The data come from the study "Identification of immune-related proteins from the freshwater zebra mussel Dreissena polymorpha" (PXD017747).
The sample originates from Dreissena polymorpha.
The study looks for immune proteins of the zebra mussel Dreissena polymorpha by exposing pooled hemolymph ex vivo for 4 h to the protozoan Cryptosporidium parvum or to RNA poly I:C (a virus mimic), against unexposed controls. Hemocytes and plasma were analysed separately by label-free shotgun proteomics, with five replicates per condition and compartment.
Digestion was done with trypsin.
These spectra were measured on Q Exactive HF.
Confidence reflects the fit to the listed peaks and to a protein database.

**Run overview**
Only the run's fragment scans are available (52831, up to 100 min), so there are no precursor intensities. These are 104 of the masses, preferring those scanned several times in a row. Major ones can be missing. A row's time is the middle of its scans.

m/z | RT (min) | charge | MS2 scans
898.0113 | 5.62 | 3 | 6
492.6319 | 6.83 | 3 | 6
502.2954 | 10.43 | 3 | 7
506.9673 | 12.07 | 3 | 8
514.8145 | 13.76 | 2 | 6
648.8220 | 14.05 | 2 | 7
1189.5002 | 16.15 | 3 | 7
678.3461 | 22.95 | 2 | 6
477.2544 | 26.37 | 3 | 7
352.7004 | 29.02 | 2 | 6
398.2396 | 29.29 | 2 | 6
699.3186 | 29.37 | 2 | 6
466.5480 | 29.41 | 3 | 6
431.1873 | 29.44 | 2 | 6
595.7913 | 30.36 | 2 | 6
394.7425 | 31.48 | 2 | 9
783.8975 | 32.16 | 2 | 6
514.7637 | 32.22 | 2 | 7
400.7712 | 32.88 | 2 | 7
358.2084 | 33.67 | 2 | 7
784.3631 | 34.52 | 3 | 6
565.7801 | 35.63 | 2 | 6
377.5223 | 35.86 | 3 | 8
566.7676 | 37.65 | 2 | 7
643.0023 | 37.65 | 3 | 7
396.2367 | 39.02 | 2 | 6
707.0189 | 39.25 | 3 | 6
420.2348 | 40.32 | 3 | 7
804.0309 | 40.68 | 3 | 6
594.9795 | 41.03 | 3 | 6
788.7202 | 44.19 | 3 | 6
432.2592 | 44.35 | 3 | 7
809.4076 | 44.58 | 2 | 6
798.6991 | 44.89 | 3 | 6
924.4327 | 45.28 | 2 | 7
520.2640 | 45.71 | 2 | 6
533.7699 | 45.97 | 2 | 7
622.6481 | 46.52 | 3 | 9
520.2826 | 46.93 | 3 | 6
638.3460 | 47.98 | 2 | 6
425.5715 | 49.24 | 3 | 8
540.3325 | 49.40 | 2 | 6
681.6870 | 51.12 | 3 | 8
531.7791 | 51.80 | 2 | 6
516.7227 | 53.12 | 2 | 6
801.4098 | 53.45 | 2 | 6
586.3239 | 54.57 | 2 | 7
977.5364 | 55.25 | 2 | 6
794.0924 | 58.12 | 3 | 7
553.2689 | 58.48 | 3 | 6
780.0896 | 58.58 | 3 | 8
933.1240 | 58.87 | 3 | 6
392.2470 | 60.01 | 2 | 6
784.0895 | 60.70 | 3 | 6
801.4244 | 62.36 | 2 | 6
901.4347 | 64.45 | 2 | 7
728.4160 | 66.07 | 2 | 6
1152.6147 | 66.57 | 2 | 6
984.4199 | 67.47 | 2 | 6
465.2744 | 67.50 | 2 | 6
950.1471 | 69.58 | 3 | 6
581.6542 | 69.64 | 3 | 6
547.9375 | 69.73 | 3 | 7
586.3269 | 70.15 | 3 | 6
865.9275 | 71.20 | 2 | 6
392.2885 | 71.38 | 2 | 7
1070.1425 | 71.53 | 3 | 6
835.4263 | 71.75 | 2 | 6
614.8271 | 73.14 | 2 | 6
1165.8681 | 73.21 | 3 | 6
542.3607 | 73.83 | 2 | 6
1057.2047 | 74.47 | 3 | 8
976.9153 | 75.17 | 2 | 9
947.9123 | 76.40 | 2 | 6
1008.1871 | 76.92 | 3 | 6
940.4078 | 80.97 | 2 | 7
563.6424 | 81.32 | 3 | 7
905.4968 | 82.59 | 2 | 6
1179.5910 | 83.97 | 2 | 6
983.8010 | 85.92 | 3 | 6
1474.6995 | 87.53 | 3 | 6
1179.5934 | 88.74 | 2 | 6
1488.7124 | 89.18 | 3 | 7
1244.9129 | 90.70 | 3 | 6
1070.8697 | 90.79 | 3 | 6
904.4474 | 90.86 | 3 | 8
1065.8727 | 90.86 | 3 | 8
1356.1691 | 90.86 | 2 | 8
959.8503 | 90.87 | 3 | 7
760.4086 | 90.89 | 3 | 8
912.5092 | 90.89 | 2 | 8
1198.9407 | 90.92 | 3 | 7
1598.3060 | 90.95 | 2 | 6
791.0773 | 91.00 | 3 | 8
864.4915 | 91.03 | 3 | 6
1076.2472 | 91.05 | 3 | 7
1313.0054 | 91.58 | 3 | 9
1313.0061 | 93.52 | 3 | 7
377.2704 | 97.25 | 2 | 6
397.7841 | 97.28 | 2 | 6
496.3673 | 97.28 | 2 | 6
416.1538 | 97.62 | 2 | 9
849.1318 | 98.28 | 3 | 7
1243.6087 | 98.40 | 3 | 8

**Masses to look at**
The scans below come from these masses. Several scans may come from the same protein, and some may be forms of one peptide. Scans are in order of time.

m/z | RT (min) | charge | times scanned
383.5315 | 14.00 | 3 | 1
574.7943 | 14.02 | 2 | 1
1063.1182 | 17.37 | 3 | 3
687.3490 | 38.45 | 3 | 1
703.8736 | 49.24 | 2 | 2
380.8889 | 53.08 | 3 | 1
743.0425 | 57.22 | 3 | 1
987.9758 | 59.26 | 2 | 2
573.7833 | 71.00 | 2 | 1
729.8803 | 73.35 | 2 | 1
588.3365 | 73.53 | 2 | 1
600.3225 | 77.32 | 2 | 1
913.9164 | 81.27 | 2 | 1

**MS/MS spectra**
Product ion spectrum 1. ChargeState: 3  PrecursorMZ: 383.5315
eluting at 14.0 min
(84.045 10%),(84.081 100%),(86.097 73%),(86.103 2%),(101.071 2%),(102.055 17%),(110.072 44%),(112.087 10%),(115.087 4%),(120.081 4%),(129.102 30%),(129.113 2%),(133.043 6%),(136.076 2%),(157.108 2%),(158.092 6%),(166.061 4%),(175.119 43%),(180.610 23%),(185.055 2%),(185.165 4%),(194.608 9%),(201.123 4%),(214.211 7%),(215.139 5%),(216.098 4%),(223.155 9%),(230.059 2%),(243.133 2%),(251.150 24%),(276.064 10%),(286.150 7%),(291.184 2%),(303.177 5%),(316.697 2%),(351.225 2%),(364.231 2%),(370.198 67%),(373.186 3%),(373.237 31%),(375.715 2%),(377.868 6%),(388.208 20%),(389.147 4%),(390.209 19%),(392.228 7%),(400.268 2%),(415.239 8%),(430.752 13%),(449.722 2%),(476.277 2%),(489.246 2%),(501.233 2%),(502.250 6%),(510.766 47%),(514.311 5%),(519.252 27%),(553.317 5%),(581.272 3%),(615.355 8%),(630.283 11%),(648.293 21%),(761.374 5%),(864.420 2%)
Possible peptides:
1. HIHLEESQR 0.99
Explained peaks: 86.097 immonium L/I, 370.198 b3-H2O, 110.072 immonium H, 175.119 y1, 519.252 y4, 251.150 b2, 648.293 y5, 388.208 b3, 390.209 y3, 102.055 immonium E, 630.283 y5-H2O, 112.087 immonium R-NH3, 84.045 immonium E-H2O, 223.155 a2, 194.608 b3++, 286.150 y2-NH3, 158.092 y1-NH3, 761.374 y6, 215.139 int. LE-CO, 303.177 y2, 216.098 int. SQ, 373.186 y3-NH3, 243.133 int. LE, 157.108 y1-H2O, 129.113 immonium R, 101.071 immonium Q, 364.231 int. IHL, 449.722 y7++

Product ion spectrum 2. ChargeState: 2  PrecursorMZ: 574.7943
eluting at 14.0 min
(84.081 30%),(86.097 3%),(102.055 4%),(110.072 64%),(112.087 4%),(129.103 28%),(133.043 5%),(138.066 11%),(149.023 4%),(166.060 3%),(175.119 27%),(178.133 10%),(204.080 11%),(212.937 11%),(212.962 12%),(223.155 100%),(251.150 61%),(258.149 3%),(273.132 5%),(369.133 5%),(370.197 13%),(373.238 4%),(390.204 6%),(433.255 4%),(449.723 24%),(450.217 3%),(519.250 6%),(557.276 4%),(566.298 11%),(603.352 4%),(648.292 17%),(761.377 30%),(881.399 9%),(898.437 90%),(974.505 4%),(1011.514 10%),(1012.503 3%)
Same neutral mass as scan 1, in a different charge state and at about the same time. Shared peaks include scan 1's b2, y1, y3, y4, y5, y6 and y7++.
Possible peptides:
1. HIHLEESQR 0.99
Explained peaks: 223.155 a2, 898.437 y7, 110.072 immonium H, 251.150 b2, 761.377 y6, 175.119 y1, 449.723 y7++, 648.292 y5, 370.197 b3-H2O, 1011.514 y8, 881.399 y7-NH3, 519.250 y4, 390.204 y3, 102.055 immonium E, 112.087 immonium R-NH3, 86.097 immonium L/I

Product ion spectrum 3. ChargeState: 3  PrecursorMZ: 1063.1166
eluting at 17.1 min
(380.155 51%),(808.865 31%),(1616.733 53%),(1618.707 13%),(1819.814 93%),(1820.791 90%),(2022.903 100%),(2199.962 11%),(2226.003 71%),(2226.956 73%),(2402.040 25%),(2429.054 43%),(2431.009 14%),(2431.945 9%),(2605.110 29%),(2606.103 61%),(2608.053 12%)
Possible peptides: no peptide assigned

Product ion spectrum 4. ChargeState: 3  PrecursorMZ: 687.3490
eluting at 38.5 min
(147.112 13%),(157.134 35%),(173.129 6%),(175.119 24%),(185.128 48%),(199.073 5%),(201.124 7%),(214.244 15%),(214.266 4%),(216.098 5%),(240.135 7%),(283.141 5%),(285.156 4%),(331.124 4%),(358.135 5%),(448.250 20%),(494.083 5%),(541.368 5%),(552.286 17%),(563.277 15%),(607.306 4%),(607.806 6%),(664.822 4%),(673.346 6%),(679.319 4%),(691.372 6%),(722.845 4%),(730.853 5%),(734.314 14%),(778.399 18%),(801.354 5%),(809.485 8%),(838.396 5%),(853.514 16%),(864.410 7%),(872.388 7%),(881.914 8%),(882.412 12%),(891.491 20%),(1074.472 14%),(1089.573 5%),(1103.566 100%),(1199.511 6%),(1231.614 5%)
Possible peptides:
1. IALSSQDNQPDLSKDTTAR 0.99
Explained peaks: 1103.566 y10, 185.128 b2, 157.134 a2, 175.119 y1, 891.491 y8, 448.250 y4, 778.399 y7, 552.286 y10++, 563.277 y5, 882.412 y16++ iso1, 881.914 y16++, 201.124 int. LS, 607.806 y11-NH3++, 691.372 y6, 173.129 int. LS-CO, 1231.614 y11, 838.396 y15++, 730.853 y13++, 216.098 int. SQ, 358.135 int. QDN, 331.124 int. SQD, 664.822 y12-NH3++, 607.306 y11-H2O++

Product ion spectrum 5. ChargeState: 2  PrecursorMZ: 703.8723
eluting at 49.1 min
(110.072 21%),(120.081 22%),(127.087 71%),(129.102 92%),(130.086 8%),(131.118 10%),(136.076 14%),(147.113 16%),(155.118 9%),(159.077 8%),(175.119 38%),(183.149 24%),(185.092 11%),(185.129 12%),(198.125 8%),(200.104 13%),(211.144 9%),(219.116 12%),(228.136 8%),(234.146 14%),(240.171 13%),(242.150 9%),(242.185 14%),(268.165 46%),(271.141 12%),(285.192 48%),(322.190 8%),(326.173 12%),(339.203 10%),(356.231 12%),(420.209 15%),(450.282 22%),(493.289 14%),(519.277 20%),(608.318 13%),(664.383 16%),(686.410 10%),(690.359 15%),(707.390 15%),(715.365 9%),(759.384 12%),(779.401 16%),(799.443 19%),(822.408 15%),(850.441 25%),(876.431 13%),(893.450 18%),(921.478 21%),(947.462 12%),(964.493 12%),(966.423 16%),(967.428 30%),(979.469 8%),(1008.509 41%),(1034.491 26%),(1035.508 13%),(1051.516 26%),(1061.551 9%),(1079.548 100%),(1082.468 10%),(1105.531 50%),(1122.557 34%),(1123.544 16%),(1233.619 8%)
Possible peptides:
1. KAQEKDVNIM[Oxidation]SK 0.60
Explained peaks: 1079.548 y9, 129.102 y1-H2O, 799.443 b7, 147.113 y1, 707.390 y6, 822.408 y7, 690.359 y6-NH3, 234.146 y2, 608.318 y5, 1061.551 y9-H2O, 130.086 y1-NH3

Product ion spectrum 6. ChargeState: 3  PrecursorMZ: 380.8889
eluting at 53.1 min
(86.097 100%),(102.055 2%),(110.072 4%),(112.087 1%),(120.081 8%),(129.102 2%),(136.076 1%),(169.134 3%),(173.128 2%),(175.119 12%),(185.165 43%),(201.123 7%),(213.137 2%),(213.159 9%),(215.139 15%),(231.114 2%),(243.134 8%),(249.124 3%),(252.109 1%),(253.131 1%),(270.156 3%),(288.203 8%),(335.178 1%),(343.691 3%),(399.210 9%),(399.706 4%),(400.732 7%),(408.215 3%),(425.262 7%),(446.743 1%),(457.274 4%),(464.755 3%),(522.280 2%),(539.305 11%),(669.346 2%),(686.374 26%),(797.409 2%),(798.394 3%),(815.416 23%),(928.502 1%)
Possible peptides:
1. LVIEFNHLR 0.99
Explained peaks: 86.097 immonium L/I, 185.165 a2, 686.374 y5, 815.416 y6, 215.139 int. IE-CO, 175.119 y1, 539.305 y4, 213.159 b2, 399.210 y6-H2O++, 243.134 int. IE, 288.203 y2, 120.081 immonium F, 425.262 y3, 110.072 immonium H, 343.691 y5++, 408.215 y6++, 798.394 y6-NH3, 464.755 y7++, 270.156 y4++, 669.346 y5-NH3, 102.055 immonium E, 522.280 y4-NH3, 797.409 y6-H2O, 213.137 y3++, 335.178 y5-NH3++, 112.087 immonium R-NH3, 928.502 y7, 252.109 int. NH

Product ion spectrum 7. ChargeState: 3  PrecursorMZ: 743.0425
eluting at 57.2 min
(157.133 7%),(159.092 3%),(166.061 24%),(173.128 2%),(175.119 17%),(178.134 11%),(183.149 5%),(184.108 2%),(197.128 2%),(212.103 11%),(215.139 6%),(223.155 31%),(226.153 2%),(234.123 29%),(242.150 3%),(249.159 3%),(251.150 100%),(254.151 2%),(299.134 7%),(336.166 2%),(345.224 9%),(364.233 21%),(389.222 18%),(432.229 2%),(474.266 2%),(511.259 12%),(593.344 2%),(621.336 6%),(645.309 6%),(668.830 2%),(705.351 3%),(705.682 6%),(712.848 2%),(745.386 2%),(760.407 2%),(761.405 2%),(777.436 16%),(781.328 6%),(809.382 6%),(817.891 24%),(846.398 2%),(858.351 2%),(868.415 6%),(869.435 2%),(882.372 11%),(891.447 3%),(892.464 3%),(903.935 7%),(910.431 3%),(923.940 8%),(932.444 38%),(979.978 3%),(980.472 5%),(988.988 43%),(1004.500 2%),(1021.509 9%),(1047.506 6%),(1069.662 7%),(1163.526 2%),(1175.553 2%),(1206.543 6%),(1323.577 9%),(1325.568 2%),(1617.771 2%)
Possible peptides:
1. LHLGATPNSLSDEDFRELGR 0.99
Explained peaks: 251.150 b2, 988.988 y18++, 932.444 y17++, 223.155 a2, 817.891 y14++, 364.233 b3, 389.222 y6++, 175.119 y1, 777.436 y6, 511.259 y8++, 212.103 int. PN, 345.224 y3, 1021.509 y8, 923.940 y17-NH3++, 903.935 y16++, 299.134 int. PNS, 1206.543 y10-NH3, 809.382 y14-NH3++, 868.415 y15++, 705.682 y19+++ iso1, 980.472 y18-NH3++, 705.351 y19+++, 979.978 y18-H2O++, 242.150 int. LGA, 892.464 y7, 668.830 y11++, 474.266 y4, 593.344 b6, 184.108 int. PN-CO, 760.407 y6-NH3

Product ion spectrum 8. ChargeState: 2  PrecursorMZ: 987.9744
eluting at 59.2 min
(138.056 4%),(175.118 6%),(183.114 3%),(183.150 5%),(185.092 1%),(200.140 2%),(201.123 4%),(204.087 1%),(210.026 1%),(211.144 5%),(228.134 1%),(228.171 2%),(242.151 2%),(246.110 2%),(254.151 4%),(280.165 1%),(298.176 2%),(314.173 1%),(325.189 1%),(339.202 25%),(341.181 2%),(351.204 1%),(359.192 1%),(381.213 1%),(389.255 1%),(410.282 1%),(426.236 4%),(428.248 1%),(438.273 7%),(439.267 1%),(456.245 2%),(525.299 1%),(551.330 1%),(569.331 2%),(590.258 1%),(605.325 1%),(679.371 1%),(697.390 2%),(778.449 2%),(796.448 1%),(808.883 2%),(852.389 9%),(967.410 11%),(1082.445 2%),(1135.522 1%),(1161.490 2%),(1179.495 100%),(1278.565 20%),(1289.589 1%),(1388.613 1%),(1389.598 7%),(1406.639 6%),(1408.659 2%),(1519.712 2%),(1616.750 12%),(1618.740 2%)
Possible peptides:
1. LSASPLQVPDDC[Carbamidomethyl]SSETLR 0.99
Explained peaks: 1179.495 y10, 339.202 int. PLQ, 1278.565 y11, 1616.750 y14, 967.410 y8, 852.389 y7, 438.273 int. PLQV, 1389.598 y12-NH3, 1406.639 y12, 175.118 y1, 183.150 int. PL-CO, 211.144 int. PL, 254.151 b3-H2O, 426.236 int. SPLQ, 201.123 b2, 183.114 b2-H2O, 1519.712 y13, 1082.445 y9, 200.140 int. QV-CO, 298.176 int. SPL, 242.151 int. LQ, 1161.490 y10-H2O, 341.181 b4-H2O, 778.449 b8-H2O, 697.390 b7, 456.245 b5, 569.331 b6, 246.110 int. SAS, 808.883 y14++, 325.189 int. QVP, 280.165 int. SPL-H2O, 679.371 b7-H2O, 605.325 y5, 428.248 a5, 359.192 b4, 389.255 y3, 796.448 b8, 228.134 int. QV, 185.092 int. SP, 590.258 y10++, 1388.613 y12-H2O

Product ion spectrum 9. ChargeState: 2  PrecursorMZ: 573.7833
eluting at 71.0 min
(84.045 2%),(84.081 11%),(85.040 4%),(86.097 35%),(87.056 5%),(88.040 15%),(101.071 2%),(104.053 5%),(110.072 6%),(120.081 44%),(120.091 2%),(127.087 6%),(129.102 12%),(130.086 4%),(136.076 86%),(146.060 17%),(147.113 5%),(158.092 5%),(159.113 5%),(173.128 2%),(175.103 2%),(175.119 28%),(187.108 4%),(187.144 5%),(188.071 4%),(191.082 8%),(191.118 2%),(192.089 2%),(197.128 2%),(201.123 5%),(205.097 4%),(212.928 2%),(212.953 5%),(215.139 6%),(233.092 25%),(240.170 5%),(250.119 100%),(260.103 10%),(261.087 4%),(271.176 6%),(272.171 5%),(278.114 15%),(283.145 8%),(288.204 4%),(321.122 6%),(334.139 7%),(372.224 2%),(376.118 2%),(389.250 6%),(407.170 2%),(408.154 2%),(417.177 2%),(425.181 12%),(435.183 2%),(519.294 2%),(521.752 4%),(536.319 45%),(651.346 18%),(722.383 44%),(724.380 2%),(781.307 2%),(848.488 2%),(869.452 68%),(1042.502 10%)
Possible peptides:
1. NYFADFTIR 0.99
Explained peaks: 250.119 a2, 136.076 immonium Y, 869.452 y7, 536.319 y4, 120.081 immonium F, 722.383 y6, 86.097 immonium L/I, 175.119 y1, 651.346 y5, 88.040 immonium D, 278.114 b2, 425.181 b3, 260.103 b2-H2O, 334.139 int. FAD, 389.250 y3, 271.176 y2-NH3, 215.139 int. TI, 87.056 a1, 187.144 int. TI-CO, 158.092 y1-NH3, 261.087 b2-NH3, 288.204 y2, 407.170 b3-H2O, 519.294 y4-NH3, 372.224 y3-NH3, 408.154 b3-NH3, 197.128 int. TI-H2O

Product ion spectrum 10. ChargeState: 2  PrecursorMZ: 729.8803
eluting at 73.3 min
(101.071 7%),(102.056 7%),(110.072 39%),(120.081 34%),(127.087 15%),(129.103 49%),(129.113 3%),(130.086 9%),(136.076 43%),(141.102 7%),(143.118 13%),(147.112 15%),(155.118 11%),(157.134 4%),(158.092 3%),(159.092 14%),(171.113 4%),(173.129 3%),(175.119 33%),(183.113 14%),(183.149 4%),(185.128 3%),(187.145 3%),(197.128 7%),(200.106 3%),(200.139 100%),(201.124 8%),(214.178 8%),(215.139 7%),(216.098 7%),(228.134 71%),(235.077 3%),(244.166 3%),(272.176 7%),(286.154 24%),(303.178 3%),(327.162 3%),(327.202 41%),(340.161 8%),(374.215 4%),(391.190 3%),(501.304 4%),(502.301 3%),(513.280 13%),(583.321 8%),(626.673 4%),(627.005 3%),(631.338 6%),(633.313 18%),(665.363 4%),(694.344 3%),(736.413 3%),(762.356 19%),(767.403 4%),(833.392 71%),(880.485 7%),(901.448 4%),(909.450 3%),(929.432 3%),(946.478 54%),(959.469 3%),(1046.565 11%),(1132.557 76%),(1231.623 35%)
Possible peptides:
1. NIVWIAEC[Carbamidomethyl]VAQR 0.99
Explained peaks: 200.139 a2, 1132.557 y9, 228.134 b2, 833.392 y7, 946.478 y8, 327.202 b3, 1231.623 y10, 175.119 y1, 286.154 y2-NH3, 762.356 y6, 633.313 y5, 159.092 immonium W, 143.118 int. VA-CO, 513.280 b4, 101.071 immonium Q, 102.056 immonium E, 171.113 int. VA, 374.215 y3, 157.134 int. IA-CO, 129.113 immonium R, 185.128 int. IA, 303.178 y2, 158.092 y1-NH3

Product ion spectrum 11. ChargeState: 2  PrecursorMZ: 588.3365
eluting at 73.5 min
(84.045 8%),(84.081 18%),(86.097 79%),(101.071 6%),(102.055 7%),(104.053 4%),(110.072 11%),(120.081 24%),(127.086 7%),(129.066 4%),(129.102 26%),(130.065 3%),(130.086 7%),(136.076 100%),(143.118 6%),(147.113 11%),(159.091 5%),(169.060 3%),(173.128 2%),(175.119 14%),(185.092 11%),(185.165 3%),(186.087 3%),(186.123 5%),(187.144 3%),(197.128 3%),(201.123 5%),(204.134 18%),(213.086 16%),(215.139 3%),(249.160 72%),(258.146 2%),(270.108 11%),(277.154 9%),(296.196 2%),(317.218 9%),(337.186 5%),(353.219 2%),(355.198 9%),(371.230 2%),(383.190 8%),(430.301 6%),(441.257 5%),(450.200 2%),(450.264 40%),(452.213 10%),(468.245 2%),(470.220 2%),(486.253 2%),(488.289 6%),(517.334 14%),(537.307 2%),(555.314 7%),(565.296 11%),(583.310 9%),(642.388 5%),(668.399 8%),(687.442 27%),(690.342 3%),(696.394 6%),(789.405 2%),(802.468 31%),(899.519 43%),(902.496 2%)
Possible peptides:
1. LYPDGLSLLGK 0.99
Explained peaks: 136.076 immonium Y, 86.097 immonium L/I, 249.160 a2, 899.519 y9, 450.264 y9++, 802.468 y8, 687.442 y7, 129.102 y1-H2O, 204.134 y2, 84.081 immonium K-NH3, 213.086 int. PD, 517.334 y5, 147.113 y1, 270.108 int. PDG, 185.092 int. PD-CO, 317.218 y3, 583.310 int. PDGLSL, 277.154 b2, 383.190 int. PDGL, 130.086 y1-NH3, 430.301 y4, 441.257 y9-H2O++, 186.123 y2-H2O, 201.123 int. LS, 173.128 int. LS-CO, 258.146 int. GLS, 371.230 int. GLSL

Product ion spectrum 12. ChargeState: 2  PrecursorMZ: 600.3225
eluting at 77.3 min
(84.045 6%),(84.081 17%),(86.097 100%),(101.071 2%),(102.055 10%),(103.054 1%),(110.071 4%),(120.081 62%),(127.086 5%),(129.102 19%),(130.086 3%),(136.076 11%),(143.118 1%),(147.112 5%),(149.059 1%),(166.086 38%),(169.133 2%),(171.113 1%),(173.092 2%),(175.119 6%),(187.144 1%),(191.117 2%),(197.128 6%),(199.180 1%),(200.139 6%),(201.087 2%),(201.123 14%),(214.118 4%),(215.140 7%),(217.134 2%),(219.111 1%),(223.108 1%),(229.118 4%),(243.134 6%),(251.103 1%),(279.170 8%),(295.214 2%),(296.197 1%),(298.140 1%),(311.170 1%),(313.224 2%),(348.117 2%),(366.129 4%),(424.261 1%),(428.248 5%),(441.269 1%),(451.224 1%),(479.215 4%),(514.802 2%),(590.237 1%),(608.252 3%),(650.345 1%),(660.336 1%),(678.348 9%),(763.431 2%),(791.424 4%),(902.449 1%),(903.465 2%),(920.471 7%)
Possible peptides:
1. AKIDSYIEIF at M+1 0.99
Explained peaks: 86.097 immonium L/I, 120.081 immonium F, 166.086 y1, 84.081 immonium K-NH3, 201.123 int. ID-CO, 136.076 immonium Y, 102.055 immonium E, 678.348 b6, 279.170 y2, 215.140 int. IE-CO, 920.471 b8, 84.045 immonium E-H2O, 200.139 b2, 243.134 int. IE, 428.248 b4, 791.424 b7, 479.215 int. IDSY, 366.129 int. DSY, 229.118 int. ID, 295.214 b3-H2O, 348.117 int. DSY-H2O, 313.224 b3, 763.431 a7, 296.197 b3-NH3, 251.103 int. SY, 223.108 int. SY-CO, 902.449 b8-H2O, 660.336 b6-H2O

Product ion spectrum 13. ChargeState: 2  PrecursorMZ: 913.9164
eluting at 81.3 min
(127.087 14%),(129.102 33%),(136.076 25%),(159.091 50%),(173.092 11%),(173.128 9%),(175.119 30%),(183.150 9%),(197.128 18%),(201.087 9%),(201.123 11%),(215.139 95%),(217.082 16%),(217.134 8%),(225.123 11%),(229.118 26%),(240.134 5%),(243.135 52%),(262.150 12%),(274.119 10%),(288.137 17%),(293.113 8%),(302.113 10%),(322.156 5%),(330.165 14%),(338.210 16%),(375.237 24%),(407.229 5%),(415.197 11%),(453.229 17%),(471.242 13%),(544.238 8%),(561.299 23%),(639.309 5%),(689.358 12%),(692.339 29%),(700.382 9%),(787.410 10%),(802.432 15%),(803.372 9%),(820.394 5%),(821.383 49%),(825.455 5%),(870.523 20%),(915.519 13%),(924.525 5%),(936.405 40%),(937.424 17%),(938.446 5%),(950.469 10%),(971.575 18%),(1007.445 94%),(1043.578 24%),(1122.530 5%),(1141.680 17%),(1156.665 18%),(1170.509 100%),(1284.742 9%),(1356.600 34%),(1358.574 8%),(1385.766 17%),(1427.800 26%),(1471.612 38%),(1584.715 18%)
Possible peptides:
1. EILDWYADEMGEISR 0.99
Explained peaks: 1170.509 y10, 215.139 a2, 1007.445 y9, 243.135 b2, 159.091 immonium W, 821.383 y7, 936.405 y8, 1471.612 y12, 1356.600 y11, 175.119 y1, 692.339 y6, 229.118 int. LD, 136.076 immonium Y, 375.237 y3, 561.299 y5, 1584.715 y13, 453.229 b4-H2O, 338.210 b3-H2O, 330.165 int. EIS, 471.242 b4, 262.150 y2, 225.123 b2-H2O, 201.123 int. IS, 415.197 int. LDW, 302.113 int. DW, 274.119 int. DW-CO, 173.128 int. IS-CO, 803.372 y7-H2O, 820.394 b6, 639.309 b5-H2O

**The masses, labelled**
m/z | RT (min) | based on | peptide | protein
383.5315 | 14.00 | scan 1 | HIHLEESQR | Uncharacterized protein (A0A9D4QLQ9)
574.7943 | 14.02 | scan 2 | HIHLEESQR | Uncharacterized protein (A0A9D4QLQ9)
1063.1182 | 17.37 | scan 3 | unassigned | -
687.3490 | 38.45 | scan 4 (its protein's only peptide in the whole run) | IALSSQDNQPDLSKDTTAR | Uncharacterized protein (A0A9D4QUS2) (rests on one peptide)
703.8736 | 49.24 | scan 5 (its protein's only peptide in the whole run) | KAQEKDVNIM[Oxidation]SK (uncertain) | K Homology domain-containing protein (A0A9D4RCP1), if the peptide is right (rests on one peptide)
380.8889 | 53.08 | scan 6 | LVIEFNHLR | V-type proton ATPase subunit (A0A9D4B7X2)
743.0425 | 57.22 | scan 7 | LHLGATPNSLSDEDFRELGR | vesicle-fusing ATPase (A0A9D4E720)
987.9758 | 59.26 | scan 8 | LSASPLQVPDDC[Carbamidomethyl]SSETLR | Uncharacterized protein (A0A9D4JY50)
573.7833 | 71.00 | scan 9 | NYFADFTIR | Uncharacterized protein (A0A9D4QLQ9)
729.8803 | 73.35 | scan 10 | NIVWIAEC[Carbamidomethyl]VAQR | V-type proton ATPase subunit (A0A9D4B7X2)
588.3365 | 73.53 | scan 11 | LYPDGLSLLGK | V-type proton ATPase subunit (A0A9D4B7X2)
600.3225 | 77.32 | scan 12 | AKIDSYIEIF at M+1 | V-type proton ATPase subunit (A0A9D4B7X2)
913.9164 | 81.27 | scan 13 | EILDWYADEMGEISR | Uncharacterized protein (A0A9D4QLQ9)

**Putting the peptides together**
- Scans 1, 2, 9 and 13: 3 peptides of Uncharacterized protein (DPMN_109177, A0A9D4QLQ9). These scans cover residues 489-497, 795-803 and 991-1005 of its 1032 residues.
- Scans 6, 10, 11 and 12: 4 peptides of V-type proton ATPase subunit (DPMN_193103, A0A9D4B7X2). These scans cover residues 78-86, 247-257, 328-339 and 342-351 of its 351 residues.